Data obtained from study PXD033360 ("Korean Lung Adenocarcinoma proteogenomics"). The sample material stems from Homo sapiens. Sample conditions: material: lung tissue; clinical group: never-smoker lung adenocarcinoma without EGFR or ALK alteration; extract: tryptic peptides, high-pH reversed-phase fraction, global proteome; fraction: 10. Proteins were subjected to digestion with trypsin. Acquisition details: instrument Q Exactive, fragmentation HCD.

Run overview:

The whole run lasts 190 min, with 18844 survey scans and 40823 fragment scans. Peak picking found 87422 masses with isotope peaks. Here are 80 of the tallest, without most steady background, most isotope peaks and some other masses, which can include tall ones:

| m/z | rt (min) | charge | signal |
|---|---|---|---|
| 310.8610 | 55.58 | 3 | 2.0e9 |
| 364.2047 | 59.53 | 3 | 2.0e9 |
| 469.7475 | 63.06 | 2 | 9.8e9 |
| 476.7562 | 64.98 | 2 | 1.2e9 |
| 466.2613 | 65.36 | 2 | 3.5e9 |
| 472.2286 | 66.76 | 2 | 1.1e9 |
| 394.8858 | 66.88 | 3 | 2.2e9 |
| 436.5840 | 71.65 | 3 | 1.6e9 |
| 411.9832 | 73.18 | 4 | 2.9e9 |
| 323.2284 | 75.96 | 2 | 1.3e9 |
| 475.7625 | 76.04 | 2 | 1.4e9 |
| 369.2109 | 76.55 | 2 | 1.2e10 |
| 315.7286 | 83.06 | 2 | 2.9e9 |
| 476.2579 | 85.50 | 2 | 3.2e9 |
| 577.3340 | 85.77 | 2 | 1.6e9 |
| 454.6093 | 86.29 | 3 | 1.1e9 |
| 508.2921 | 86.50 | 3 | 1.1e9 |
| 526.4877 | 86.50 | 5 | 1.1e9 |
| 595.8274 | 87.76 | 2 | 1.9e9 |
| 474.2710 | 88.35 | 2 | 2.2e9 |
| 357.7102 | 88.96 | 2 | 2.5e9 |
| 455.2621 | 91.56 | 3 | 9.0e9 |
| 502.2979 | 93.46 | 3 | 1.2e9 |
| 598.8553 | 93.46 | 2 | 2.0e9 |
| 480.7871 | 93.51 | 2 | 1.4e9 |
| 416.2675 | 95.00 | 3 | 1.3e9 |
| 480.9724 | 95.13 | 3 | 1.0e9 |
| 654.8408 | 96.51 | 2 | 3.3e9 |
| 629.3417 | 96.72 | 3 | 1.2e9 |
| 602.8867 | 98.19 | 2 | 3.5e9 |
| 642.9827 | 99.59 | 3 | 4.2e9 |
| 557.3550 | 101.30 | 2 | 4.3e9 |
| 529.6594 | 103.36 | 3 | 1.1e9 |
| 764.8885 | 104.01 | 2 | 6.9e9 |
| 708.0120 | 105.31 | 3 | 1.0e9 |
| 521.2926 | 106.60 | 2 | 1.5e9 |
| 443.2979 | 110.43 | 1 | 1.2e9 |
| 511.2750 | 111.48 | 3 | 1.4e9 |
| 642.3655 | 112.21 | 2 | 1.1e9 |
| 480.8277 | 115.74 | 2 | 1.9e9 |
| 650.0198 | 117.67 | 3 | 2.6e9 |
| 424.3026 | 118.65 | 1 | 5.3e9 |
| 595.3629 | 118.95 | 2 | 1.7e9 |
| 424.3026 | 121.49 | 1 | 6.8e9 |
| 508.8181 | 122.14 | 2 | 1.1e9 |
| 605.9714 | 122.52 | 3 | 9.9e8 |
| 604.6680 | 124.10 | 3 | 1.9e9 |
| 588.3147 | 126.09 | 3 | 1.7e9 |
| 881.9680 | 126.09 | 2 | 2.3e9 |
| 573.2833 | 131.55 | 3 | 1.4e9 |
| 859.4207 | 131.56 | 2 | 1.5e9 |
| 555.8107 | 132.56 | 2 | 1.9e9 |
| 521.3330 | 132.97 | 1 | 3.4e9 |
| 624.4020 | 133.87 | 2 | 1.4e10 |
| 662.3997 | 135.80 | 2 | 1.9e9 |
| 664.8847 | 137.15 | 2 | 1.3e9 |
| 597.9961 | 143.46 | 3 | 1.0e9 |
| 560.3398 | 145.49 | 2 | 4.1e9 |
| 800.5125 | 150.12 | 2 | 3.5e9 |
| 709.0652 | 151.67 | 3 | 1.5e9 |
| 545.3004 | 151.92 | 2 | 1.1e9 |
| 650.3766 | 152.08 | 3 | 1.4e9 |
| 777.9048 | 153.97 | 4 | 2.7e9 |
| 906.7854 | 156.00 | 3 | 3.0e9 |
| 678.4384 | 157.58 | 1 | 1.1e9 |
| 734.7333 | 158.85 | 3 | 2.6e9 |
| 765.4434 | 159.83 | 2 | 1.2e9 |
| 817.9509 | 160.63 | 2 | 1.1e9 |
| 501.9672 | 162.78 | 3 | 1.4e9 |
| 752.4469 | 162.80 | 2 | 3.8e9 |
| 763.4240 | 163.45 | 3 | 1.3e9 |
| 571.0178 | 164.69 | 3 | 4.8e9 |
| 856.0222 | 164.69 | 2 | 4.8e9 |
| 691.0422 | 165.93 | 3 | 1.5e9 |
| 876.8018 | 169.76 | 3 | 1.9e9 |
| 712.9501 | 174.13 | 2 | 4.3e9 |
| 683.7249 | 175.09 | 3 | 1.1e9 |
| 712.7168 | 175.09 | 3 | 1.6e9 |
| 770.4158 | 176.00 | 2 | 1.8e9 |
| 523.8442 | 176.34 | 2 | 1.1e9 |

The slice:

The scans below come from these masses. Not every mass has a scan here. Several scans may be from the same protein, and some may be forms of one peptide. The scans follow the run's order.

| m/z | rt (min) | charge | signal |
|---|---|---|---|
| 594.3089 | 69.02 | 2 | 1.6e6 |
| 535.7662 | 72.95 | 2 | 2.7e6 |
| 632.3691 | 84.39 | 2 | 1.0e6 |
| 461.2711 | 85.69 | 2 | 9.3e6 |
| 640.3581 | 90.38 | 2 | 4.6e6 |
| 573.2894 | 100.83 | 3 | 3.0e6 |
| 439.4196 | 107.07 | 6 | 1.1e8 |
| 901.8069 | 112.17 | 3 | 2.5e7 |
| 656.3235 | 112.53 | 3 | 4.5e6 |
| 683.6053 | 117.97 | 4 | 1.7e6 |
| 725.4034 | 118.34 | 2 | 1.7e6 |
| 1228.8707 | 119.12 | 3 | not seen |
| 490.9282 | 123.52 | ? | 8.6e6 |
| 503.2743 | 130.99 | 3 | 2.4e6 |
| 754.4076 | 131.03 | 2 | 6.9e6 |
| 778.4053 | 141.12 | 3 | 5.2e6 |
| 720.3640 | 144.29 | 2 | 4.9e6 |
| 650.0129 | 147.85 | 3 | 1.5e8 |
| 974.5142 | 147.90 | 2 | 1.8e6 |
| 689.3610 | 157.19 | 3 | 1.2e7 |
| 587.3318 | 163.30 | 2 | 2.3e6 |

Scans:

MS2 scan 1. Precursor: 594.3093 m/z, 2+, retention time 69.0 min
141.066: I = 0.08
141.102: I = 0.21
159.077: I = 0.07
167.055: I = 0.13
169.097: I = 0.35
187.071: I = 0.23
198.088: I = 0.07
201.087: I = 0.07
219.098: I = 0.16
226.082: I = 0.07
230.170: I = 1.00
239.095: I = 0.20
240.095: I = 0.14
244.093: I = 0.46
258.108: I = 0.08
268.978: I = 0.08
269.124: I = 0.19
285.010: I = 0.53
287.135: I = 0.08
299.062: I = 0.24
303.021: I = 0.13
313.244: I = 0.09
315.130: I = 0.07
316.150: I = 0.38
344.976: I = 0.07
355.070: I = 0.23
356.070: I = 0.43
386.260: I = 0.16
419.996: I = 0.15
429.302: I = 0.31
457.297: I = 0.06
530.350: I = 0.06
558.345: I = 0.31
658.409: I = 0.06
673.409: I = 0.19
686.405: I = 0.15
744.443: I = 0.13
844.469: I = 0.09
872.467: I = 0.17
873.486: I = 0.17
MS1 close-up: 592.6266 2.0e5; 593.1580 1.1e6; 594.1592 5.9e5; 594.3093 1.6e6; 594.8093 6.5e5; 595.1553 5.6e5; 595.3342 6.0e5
Fragment matches: {"219.098": "y2", "316.150": "y3", "673.409": "y4", "744.443": "y5", "873.486": "y6", "187.071": "b2", "244.093": "b3", "315.130": "b4", "872.467": "b7", "201.087": "y2-H2O", "226.082": "b3-H2O", "159.077": "a2", "287.135": "a4", "844.469": "a7", "258.108": "GAE internal", "558.345": "EAK[TMT6plex] internal", "230.170": "whole tag"}
Putative peptide: ADGAEAK[TMT6plex]PAE
Assignment confidence: 99%
Protein: Myosin-9 (MYH9, P35579)

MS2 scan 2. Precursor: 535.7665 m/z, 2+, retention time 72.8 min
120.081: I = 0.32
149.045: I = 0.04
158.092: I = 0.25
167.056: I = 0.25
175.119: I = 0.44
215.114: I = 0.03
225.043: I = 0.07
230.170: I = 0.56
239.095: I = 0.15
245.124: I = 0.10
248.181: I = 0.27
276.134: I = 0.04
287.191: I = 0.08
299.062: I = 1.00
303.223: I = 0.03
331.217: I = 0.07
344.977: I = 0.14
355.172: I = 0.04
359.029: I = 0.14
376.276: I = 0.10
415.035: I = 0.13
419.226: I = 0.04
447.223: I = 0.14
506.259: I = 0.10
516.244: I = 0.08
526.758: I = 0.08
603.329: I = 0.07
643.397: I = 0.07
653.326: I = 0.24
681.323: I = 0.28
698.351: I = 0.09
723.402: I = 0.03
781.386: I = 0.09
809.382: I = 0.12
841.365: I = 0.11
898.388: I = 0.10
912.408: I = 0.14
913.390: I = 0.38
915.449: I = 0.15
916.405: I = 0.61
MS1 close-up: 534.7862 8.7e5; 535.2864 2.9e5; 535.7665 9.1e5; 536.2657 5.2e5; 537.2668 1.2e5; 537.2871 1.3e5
Fragment matches: {"175.119": "y1", "287.191": "b1", "447.223": "b2", "681.323": "b4", "809.382": "b5", "158.092": "y1-NH3", "245.124": "y2-NH3", "516.244": "b3-H2O", "419.226": "a2", "506.259": "a3", "653.326": "a4", "781.386": "a5", "526.758": "prec-H2O 2+", "120.081": "imm F", "230.170": "whole tag"}
Putative peptide: [TMT6plex]-GC[Carbamidomethyl]SFQSR
Assignment confidence: 95%
Protein: Protein FAM83E (FAM83E, Q2M2I3)

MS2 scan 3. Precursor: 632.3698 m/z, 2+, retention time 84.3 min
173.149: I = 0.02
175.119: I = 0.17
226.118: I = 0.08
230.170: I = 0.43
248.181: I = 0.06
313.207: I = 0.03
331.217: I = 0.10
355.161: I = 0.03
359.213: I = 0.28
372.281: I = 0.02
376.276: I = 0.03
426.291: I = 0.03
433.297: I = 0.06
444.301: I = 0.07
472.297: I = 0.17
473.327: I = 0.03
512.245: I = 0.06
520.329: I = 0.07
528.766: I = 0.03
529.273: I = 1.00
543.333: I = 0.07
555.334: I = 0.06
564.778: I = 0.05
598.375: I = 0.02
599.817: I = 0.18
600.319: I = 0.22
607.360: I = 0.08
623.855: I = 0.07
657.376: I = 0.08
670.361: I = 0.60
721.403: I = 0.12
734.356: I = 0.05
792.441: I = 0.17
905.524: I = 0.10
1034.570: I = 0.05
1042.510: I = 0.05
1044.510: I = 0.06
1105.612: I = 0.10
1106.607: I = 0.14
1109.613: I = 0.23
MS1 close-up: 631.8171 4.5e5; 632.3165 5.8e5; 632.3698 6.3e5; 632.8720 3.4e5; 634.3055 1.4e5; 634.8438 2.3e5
Fragment matches: {"376.276": "y1", "433.297": "y2", "520.329": "y3", "607.360": "y4", "721.403": "y5", "792.441": "y6", "905.524": "y7", "359.213": "b1", "472.297": "b2", "543.333": "b3", "657.376": "b4", "331.217": "a1", "444.301": "a2", "623.855": "prec-NH3 2+", "230.170": "whole tag"}
Putative peptide: [TMT6plex]-EIANSSGK[TMT6plex]
Assignment confidence: 99%
Protein: Myosin-9 (MYH9, P35579)

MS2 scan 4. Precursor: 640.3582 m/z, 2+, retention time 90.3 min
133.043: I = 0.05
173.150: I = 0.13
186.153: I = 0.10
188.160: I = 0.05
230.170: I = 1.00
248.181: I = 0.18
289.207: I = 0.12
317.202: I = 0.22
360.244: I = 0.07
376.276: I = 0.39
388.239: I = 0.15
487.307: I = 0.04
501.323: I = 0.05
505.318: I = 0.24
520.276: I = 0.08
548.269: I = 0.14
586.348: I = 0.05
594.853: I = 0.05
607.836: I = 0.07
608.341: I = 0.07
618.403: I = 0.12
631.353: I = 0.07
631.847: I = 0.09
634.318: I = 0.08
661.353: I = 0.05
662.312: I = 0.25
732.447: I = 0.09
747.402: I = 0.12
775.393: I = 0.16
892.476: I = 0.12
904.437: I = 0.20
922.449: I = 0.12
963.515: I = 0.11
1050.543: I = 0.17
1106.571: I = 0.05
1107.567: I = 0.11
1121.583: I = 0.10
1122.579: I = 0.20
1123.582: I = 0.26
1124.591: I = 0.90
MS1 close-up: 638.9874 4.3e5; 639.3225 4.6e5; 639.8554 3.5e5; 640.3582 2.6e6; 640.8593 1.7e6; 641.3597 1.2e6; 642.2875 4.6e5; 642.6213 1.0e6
Fragment matches: {"376.276": "y1", "505.318": "y2", "618.403": "y3", "732.447": "y4", "892.476": "y5", "963.515": "y6", "317.202": "b1", "388.239": "b2", "548.269": "b3", "662.312": "b4", "775.393": "b5", "904.437": "b6", "487.307": "y2-H2O", "289.207": "a1", "360.244": "a2", "520.276": "a3", "634.318": "a4", "747.402": "a5", "631.353": "prec-H2O 2+", "631.847": "prec-NH3 2+", "133.043": "imm C(cam)", "230.170": "whole tag"}
Putative peptide: [TMT6plex]-SAC[Carbamidomethyl]NLEK[TMT6plex]
Assignment confidence: 99%
Protein: Myosin-9 (MYH9, P35579)

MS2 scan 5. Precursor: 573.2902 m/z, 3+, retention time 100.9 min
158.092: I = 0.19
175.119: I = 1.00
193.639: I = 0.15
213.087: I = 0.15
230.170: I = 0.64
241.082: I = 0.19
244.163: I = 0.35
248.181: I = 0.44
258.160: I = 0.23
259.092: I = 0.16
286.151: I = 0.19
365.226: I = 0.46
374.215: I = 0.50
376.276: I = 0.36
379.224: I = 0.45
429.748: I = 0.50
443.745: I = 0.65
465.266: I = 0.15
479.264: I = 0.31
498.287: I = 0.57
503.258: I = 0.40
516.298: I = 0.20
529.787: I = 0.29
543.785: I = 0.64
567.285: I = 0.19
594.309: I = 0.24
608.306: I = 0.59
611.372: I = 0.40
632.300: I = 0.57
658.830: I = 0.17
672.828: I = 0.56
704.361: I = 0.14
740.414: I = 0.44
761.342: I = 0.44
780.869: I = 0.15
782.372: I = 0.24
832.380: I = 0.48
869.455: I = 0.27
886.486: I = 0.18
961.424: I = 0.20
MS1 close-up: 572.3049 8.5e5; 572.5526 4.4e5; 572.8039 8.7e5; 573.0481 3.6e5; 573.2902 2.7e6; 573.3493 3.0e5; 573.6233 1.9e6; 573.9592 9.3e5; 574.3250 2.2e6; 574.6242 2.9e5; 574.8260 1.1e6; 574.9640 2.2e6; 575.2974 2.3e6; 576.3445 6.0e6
Fragment matches: {"175.119": "y1", "374.215": "y3", "503.258": "y4", "632.300": "y5", "761.342": "y6", "832.380": "y7", "961.424": "y8", "193.639": "b1 2+", "258.160": "b2 2+", "379.224": "b4 2+", "886.486": "b5", "443.745": "b5 2+", "479.264": "b6 2+", "543.785": "b7 2+", "608.306": "b8 2+", "672.828": "b9 2+", "158.092": "y1-NH3", "286.151": "y2-NH3", "498.287": "b2-NH3", "611.372": "b3-NH3", "740.414": "b4-NH3", "869.455": "b5-NH3", "567.285": "prec-H2O 3+", "241.082": "EE-H2O internal", "259.092": "EE internal", "230.170": "whole tag"}
Putative peptide: [TMT6plex]-RQ[Deamidated]LEEAEEEAQR
Assignment confidence: 99%
Protein: Myosin-9 (MYH9, P35579)

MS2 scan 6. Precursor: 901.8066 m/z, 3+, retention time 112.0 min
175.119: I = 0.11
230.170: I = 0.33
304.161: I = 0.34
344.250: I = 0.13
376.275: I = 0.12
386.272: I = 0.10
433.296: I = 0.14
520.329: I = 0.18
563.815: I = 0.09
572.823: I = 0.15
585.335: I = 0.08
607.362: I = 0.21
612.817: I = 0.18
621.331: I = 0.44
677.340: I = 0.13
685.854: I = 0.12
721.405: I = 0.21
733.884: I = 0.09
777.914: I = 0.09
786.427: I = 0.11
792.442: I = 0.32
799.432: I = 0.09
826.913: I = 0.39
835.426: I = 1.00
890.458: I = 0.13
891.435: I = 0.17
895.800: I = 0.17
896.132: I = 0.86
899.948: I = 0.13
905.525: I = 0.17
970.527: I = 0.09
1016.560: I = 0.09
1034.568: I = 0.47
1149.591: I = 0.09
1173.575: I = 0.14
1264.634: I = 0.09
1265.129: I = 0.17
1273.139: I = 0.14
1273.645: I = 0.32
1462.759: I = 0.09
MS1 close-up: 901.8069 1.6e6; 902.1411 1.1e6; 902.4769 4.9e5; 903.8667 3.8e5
Compared with scan 3, the neutral mass is about 1439.67 Da heavier. Recurring here: that scan's y1, y2, y3, y4, y5, y6 and y7.
Fragment matches: {"376.275": "y1", "433.296": "y2", "520.329": "y3", "607.362": "y4", "721.405": "y5", "792.442": "y6", "905.525": "y7", "1034.568": "y8", "1149.591": "y9", "1462.759": "y12", "386.272": "b1", "970.527": "b6", "563.815": "b7 2+", "621.331": "b8 2+", "685.854": "b9 2+", "777.914": "b11 2+", "835.426": "b12 2+", "899.948": "b13 2+", "1016.560": "y8-H2O", "612.817": "b8-NH3 2+", "677.340": "b9-NH3 2+", "733.884": "b10-NH3 2+", "826.913": "b12-NH3 2+", "891.435": "b13-NH3 2+", "895.800": "prec-H2O 3+", "896.132": "prec-NH3 3+", "230.170": "whole tag"}
Putative peptide: [TMT6plex]-RQAQQERDELADEIANSSGK[TMT6plex]
Assignment confidence: 99%
Protein: Myosin-9 (MYH9, P35579)

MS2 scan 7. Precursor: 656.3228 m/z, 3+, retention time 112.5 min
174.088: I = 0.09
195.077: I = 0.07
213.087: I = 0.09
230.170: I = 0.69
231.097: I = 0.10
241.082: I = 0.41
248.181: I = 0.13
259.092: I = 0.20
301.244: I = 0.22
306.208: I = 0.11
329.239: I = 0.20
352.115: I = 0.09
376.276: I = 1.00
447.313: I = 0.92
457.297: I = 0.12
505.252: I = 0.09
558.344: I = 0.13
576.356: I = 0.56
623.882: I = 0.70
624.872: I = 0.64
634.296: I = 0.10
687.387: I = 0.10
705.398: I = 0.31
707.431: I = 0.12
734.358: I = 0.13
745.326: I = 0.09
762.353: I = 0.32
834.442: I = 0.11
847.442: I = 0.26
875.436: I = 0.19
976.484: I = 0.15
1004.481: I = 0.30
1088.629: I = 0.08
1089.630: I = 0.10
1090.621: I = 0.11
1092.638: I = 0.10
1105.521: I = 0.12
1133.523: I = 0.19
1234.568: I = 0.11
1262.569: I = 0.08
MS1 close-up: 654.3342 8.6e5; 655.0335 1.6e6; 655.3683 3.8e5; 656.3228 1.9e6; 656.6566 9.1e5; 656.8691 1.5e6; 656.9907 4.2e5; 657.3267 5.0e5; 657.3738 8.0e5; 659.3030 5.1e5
Fragment matches: {"376.276": "y1", "447.313": "y2", "576.356": "y3", "705.398": "y4", "834.442": "y5", "505.252": "b4", "634.296": "b5", "762.353": "b6", "875.436": "b7", "1004.481": "b8", "1133.523": "b9", "1262.569": "b10", "558.344": "y3-H2O", "687.387": "y4-H2O", "745.326": "b6-NH3", "174.088": "a2", "734.358": "a6", "847.442": "a7", "976.484": "a8", "1105.521": "a9", "1234.568": "a10", "231.097": "EE-CO internal", "241.082": "EE-H2O internal", "259.092": "EE internal", "230.170": "whole tag"}
Putative peptide: NSFREQLEEEEEAK[TMT6plex]
Assignment confidence: 99%
Protein: Myosin-9 (MYH9, P35579)

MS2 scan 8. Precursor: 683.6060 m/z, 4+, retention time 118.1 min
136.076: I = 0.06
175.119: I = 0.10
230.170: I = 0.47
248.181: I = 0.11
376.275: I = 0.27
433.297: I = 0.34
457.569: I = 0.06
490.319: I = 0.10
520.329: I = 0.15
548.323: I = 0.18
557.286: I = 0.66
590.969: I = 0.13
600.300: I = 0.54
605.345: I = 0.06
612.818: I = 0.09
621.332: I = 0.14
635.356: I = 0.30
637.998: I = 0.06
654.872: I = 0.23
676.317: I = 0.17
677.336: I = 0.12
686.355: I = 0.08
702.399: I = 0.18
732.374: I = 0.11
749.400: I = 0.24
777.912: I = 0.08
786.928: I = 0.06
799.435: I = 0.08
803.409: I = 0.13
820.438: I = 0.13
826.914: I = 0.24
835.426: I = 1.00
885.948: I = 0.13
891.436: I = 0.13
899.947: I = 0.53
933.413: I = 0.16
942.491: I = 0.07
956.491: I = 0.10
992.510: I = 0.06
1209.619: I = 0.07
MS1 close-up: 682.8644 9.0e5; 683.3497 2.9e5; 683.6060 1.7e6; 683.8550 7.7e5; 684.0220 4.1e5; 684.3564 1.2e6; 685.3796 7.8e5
Fragment matches: {"376.275": "y1", "433.297": "y2", "520.329": "y3", "635.356": "y4", "749.400": "y5", "820.438": "y6", "621.332": "b8 2+", "457.569": "b9 3+", "777.912": "b11 2+", "835.426": "b12 2+", "557.286": "b12 3+", "899.947": "b13 2+", "600.300": "b13 3+", "956.491": "b14 2+", "637.998": "b14 3+", "732.374": "y5-NH3", "612.818": "b8-NH3 2+", "677.336": "b9-NH3 2+", "826.914": "b12-NH3 2+", "891.436": "b13-NH3 2+", "230.170": "whole tag"}
Putative peptide: [TMT6plex]-RQAQQERDELADEIANS[Formyl]SGK[TMT6plex]
Assignment confidence: 45%
Lower-ranked matches: [TMT6plex]-RQAQQERDELADEIANSS[Formyl]GK[TMT6plex] - 40%
Same sequence; the site is what is uncertain.
Protein: Myosin-9 (MYH9, P35579)

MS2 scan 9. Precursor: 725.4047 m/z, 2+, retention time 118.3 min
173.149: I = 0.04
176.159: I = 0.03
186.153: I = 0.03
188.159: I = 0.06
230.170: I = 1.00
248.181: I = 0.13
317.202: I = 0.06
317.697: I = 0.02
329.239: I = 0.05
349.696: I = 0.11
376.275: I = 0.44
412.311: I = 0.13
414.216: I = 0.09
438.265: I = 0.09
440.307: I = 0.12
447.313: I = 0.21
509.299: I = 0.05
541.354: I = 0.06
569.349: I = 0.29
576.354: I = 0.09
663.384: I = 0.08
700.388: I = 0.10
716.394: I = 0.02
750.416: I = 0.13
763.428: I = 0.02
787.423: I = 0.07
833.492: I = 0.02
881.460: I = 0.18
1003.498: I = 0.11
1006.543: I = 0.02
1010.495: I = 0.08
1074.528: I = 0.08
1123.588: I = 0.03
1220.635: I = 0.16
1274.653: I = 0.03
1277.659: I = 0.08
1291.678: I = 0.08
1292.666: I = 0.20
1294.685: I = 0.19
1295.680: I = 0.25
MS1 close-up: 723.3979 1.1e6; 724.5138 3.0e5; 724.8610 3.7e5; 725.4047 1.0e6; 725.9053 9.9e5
Fragment matches: {"376.275": "y1", "447.313": "y2", "576.354": "y3", "663.384": "y4", "750.416": "y5", "881.460": "y6", "1010.495": "y7", "1123.588": "y8", "440.307": "b2", "569.349": "b3", "700.388": "b4", "787.423": "b5", "1003.498": "b7", "1074.528": "b8", "412.311": "a2", "541.354": "a3", "716.394": "prec-H2O 2+", "230.170": "whole tag"}
Putative peptide: [TMT6plex]-PLEMSSEAK[TMT6plex]
Assignment confidence: 90%

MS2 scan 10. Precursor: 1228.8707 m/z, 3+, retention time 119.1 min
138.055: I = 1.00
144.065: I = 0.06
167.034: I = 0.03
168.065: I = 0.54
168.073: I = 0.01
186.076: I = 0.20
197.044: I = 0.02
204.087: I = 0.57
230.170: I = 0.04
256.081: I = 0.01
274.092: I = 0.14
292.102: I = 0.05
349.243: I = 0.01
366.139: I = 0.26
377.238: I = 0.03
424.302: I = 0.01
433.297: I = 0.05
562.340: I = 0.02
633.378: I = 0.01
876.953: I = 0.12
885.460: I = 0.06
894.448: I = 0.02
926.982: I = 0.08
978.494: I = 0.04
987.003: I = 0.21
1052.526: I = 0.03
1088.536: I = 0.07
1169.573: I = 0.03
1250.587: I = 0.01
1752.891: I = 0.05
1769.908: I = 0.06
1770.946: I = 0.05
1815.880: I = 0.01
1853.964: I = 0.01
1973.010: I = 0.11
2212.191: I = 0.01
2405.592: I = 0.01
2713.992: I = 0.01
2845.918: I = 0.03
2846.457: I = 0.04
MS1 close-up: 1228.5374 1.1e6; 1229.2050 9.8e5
Fragment matches: {"433.297": "y2", "562.340": "y3", "633.378": "y4", "894.448": "y6", "1052.526": "y8", "377.238": "b1", "349.243": "a1", "138.055": "HexNAc fragment oxonium", "144.065": "HexNAc fragment oxonium", "168.065": "HexNAc-2H2O oxonium", "186.076": "HexNAc-H2O oxonium", "204.087": "HexNAc oxonium", "274.092": "NeuAc-H2O oxonium", "292.102": "NeuAc oxonium", "366.139": "HexHexNAc oxonium", "885.460": "Y0 2+", "987.003": "Y1 2+", "1088.536": "Y2 2+", "1169.573": "Y3 2+", "1250.587": "Y4 2+", "1769.908": "Y0", "1973.010": "Y1", "230.170": "whole tag"}
Putative peptide: [TMT6plex]-FLNN[Glycan:HexNAc4Hex5NeuAc1]GTC[Carbamidomethyl]TAEGK[TMT6plex] at M+1
Assignment confidence: 90%
Protein: Complement factor I (CFI, P05156)

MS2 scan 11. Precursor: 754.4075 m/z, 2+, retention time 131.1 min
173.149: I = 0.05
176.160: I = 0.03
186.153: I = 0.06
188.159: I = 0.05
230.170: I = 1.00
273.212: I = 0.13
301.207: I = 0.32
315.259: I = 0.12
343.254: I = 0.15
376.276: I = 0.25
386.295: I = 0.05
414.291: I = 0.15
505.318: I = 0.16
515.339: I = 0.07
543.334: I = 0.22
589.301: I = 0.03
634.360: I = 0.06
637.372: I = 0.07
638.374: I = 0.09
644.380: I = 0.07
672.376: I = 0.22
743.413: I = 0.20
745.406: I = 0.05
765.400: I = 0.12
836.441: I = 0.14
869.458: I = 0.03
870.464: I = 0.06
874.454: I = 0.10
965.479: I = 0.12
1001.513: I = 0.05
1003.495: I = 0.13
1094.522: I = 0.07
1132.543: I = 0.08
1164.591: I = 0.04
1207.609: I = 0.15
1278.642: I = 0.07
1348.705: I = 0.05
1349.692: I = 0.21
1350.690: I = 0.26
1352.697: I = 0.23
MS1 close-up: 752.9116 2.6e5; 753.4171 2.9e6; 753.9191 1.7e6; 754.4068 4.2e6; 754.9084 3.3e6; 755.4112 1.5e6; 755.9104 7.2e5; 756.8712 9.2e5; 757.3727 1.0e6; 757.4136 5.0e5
Fragment matches: {"376.276": "y1", "505.318": "y2", "634.360": "y3", "765.400": "y4", "836.441": "y5", "965.479": "y6", "1094.522": "y7", "1207.609": "y8", "301.207": "b1", "414.291": "b2", "543.334": "b3", "672.376": "b4", "743.413": "b5", "874.454": "b6", "1003.495": "b7", "1132.543": "b8", "273.212": "a1", "386.295": "a2", "515.339": "a3", "644.380": "a4", "745.406": "prec-H2O 2+", "230.170": "whole tag"}
Putative peptide: [TMT6plex]-ALEEAMEQ[Deamidated]K[TMT6plex]
Assignment confidence: 99%
Protein: Myosin-9 (MYH9, P35579)

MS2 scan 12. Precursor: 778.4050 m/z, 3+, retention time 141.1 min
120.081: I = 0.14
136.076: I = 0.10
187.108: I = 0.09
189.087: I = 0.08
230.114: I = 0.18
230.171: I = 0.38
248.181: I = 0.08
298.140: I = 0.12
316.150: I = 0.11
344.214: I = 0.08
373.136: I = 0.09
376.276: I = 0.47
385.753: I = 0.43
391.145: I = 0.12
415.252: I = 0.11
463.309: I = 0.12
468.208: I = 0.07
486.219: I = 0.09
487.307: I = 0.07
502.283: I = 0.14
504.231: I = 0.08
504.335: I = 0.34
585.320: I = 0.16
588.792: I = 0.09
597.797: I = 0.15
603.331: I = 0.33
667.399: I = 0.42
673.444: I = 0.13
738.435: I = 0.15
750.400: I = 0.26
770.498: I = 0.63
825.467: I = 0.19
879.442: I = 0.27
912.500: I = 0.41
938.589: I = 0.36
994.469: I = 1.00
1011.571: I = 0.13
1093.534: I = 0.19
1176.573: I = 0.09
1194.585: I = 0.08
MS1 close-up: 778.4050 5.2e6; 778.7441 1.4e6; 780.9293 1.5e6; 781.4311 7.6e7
Fragment matches: {"376.276": "y1", "504.335": "y2", "667.399": "y3", "738.435": "y4", "825.467": "y5", "912.500": "y6", "1011.571": "y7", "344.214": "b1", "415.252": "b2", "502.283": "b3", "603.331": "b4", "750.400": "b5", "879.442": "b6", "994.469": "b7", "1093.534": "b8", "1194.585": "b9", "487.307": "y2-NH3", "585.320": "b4-H2O", "1176.573": "b9-H2O", "187.108": "VS internal", "189.087": "ST internal", "230.114": "TQ internal", "298.140": "DVT-H2O internal", "316.150": "DVT internal", "120.081": "imm F", "136.076": "imm Y", "230.171": "whole tag"}
Putative peptide: [TMT6plex]-NASTFEDVTQVSSAYQK[TMT6plex]
Assignment confidence: 99%
Protein: Src substrate cortactin (CTTN, Q14247)

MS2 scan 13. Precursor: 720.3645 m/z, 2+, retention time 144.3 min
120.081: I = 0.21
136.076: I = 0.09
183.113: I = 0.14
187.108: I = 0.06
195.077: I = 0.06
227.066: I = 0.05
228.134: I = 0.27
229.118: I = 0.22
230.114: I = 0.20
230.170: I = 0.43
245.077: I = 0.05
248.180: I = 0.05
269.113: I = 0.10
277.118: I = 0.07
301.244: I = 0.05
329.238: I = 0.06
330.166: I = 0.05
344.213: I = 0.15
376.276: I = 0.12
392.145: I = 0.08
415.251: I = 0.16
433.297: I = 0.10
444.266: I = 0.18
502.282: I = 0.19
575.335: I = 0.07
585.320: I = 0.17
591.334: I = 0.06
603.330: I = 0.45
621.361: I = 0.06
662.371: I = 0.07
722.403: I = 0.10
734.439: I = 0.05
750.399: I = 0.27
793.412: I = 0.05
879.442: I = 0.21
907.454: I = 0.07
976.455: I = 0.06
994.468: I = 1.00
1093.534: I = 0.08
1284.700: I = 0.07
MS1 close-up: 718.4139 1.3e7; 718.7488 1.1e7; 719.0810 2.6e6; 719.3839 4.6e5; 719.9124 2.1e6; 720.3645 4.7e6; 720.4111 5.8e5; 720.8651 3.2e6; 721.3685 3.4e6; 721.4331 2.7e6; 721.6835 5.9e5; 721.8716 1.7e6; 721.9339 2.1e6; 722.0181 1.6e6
Compared with scan 12, this peptide measures about 893.48 Da lighter. The peaks in common include scan 12's b1, b2, b3, b4, b5, b6, b7 and b8.
Fragment matches: {"344.213": "b1", "415.251": "b2", "502.282": "b3", "603.330": "b4", "750.399": "b5", "879.442": "b6", "994.468": "b7", "1093.534": "b8", "228.134": "y2-H2O", "229.118": "y2-NH3", "330.166": "y3-NH3", "585.320": "b4-H2O", "976.455": "b7-H2O", "575.335": "a4", "722.403": "a5", "227.066": "ED-H2O internal", "230.114": "TQ internal", "245.077": "ED internal", "277.118": "FE internal", "392.145": "FED internal", "120.081": "imm F", "230.170": "whole tag"}
Putative peptide: [TMT6plex]-NASTFEDVTQV
Assignment confidence: 99%
Protein: Src substrate cortactin (CTTN, Q14247)

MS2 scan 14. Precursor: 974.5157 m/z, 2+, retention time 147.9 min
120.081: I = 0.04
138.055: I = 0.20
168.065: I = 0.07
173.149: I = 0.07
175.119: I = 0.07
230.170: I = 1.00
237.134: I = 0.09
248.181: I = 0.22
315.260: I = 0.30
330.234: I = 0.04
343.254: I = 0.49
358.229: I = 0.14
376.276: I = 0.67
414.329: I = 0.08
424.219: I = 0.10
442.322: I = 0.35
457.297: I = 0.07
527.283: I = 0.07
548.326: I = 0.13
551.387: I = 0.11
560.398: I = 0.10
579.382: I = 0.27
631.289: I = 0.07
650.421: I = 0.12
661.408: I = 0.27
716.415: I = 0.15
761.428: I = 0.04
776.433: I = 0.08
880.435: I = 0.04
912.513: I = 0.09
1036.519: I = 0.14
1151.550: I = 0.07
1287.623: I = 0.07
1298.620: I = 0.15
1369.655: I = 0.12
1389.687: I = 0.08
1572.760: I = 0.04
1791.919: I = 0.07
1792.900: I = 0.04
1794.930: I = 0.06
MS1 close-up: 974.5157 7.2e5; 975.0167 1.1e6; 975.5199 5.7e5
Fragment matches: {"376.276": "y1", "548.326": "y3", "661.408": "y4", "776.433": "y5", "1036.519": "y7", "1151.550": "y8", "1298.620": "y9", "1369.655": "y10", "343.254": "b1", "442.322": "b2", "579.382": "b3", "650.421": "b4", "912.513": "b6", "1287.623": "b9", "1572.760": "b12", "315.260": "a1", "414.329": "a2", "551.387": "a3", "237.134": "VH internal", "120.081": "imm F", "230.170": "whole tag"}
Putative peptide: [TMT6plex]-IVHAFDMEDLGDK[TMT6plex]
Assignment confidence: 99%
Protein: CDGSH iron-sulfur domain-containing protein 1 (CISD1, Q9NZ45)

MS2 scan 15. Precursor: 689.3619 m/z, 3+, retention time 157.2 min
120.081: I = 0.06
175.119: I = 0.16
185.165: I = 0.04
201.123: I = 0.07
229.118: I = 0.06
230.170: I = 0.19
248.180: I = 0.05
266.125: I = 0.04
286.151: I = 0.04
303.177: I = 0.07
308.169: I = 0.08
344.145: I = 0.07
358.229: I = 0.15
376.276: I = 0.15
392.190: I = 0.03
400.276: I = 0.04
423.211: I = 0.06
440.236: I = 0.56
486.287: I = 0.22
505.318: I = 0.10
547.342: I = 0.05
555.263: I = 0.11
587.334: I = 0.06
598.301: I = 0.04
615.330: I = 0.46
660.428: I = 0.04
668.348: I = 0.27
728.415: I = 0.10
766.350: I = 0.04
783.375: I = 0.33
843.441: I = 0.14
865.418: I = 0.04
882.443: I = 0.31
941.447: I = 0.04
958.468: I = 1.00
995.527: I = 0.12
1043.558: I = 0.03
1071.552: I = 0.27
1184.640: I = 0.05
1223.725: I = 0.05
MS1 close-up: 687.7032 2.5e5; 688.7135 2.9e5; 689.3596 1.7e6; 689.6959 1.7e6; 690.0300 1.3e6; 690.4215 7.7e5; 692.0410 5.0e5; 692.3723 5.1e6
Fragment matches: {"175.119": "y1", "303.177": "y2", "440.236": "y3", "555.263": "y4", "668.348": "y5", "783.375": "y6", "392.190": "y6 2+", "882.443": "y7", "995.527": "y8", "358.229": "b1", "486.287": "b2", "615.330": "b3", "728.415": "b4", "843.441": "b5", "958.468": "b6", "1071.552": "b7", "1184.640": "b8", "286.151": "y2-NH3", "423.211": "y3-NH3", "766.350": "y6-NH3", "865.418": "y7-NH3", "598.301": "b3-NH3", "941.447": "b6-NH3", "587.334": "a3", "1043.558": "a7", "201.123": "LD-CO internal", "229.118": "LD internal", "266.125": "HQ internal", "344.145": "LDD internal", "230.170": "whole tag"}
Putative peptide: [TMT6plex]-QQELDDLLVDLDHQR
Assignment confidence: 99%
Protein: Myosin-9 (MYH9, P35579)

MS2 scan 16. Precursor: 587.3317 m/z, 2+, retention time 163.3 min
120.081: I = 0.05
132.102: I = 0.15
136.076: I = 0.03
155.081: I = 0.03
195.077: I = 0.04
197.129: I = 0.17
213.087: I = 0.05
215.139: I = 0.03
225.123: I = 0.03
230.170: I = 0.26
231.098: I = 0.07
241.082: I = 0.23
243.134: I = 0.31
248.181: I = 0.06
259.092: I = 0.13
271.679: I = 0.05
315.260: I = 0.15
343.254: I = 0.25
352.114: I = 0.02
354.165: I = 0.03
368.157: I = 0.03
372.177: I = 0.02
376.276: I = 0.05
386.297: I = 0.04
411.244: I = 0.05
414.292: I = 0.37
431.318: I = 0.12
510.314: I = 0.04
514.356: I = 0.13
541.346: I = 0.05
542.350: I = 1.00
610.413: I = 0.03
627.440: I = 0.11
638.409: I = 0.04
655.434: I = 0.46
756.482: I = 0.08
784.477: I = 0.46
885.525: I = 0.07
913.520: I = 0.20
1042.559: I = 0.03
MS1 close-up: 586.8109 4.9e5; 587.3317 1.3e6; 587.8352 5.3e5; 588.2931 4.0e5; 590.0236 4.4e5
Fragment matches: {"132.102": "y1", "343.254": "b1", "414.292": "b2", "542.350": "b3", "655.434": "b4", "784.477": "b5", "913.520": "b6", "1042.559": "b7", "243.134": "y2-H2O", "372.177": "y3-H2O", "638.409": "b4-NH3", "315.260": "a1", "386.297": "a2", "514.356": "a3", "627.440": "a4", "756.482": "a5", "885.525": "a6", "231.098": "EE-CO internal", "241.082": "EE-H2O internal", "259.092": "EE internal", "230.170": "whole tag"}
Putative peptide: [TMT6plex]-IAQLEEEL
Assignment confidence: 99%
Protein: Myosin-9 (MYH9, P35579) (or a close relative)

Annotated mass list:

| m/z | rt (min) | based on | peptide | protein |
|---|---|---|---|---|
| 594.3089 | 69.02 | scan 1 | ADGAEAK[TMT6plex]PAE | MYH9 |
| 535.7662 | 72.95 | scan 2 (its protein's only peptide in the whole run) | [TMT6plex]-GC[Carbamidomethyl]SFQSR | FAM83E (rests on one peptide) |
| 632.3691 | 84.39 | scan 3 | [TMT6plex]-EIANSSGK[TMT6plex] | MYH9 |
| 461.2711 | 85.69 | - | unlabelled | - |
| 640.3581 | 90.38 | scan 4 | [TMT6plex]-SAC[Carbamidomethyl]NLEK[TMT6plex] | MYH9 |
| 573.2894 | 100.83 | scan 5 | [TMT6plex]-RQ[Deamidated]LEEAEEEAQR | MYH9 |
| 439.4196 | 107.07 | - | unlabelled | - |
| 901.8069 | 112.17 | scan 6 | [TMT6plex]-RQAQQERDELADEIANSSGK[TMT6plex] | MYH9 |
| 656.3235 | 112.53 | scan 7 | NSFREQLEEEEEAK[TMT6plex] | MYH9 |
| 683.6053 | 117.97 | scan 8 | [TMT6plex]-RQAQQERDELADEIANS[Formyl]SGK[TMT6plex] (site uncertain) | MYH9 |
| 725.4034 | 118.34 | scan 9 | [TMT6plex]-PLEMSSEAK[TMT6plex] | - |
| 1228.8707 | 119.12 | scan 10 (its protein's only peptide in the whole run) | [TMT6plex]-FLNN[Glycan:HexNAc4Hex5NeuAc1]GTC[Carbamidomethyl]TAEGK[TMT6plex] at M+1 | CFI (rests on one peptide) |
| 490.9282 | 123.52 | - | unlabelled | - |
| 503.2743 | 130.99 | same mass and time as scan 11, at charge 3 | [TMT6plex]-ALEEAMEQ[Deamidated]K[TMT6plex] | MYH9 |
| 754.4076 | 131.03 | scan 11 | [TMT6plex]-ALEEAMEQ[Deamidated]K[TMT6plex] | MYH9 |
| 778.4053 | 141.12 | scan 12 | [TMT6plex]-NASTFEDVTQVSSAYQK[TMT6plex] | CTTN |
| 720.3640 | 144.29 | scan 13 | [TMT6plex]-NASTFEDVTQV | CTTN |
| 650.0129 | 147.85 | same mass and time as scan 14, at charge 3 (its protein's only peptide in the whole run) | [TMT6plex]-IVHAFDMEDLGDK[TMT6plex] | CISD1 (rests on one peptide) |
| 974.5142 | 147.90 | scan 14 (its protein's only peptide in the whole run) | [TMT6plex]-IVHAFDMEDLGDK[TMT6plex] | CISD1 (rests on one peptide) |
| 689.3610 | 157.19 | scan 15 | [TMT6plex]-QQELDDLLVDLDHQR | MYH9 |
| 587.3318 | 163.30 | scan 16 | [TMT6plex]-IAQLEEEL | MYH9 (or a close relative) |

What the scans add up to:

- Scans 1, 3, 4, 5, 6, 7, 8, 11, 15 and 16: 9 peptides of Myosin-9 (MYH9, P35579). These scans cover residues 1339-1352, 1419-1433, 1435-1441, 1484-1492, 1697-1716, 1731-1738, 1877-1888 and 1951-1960 of its 1960 residues. 1 of the peptides could also come from a close relative.
- Scans 12 and 13: 2 peptides of Src substrate cortactin (CTTN, Q14247). These scans cover residues 320-336 of its 550 residues.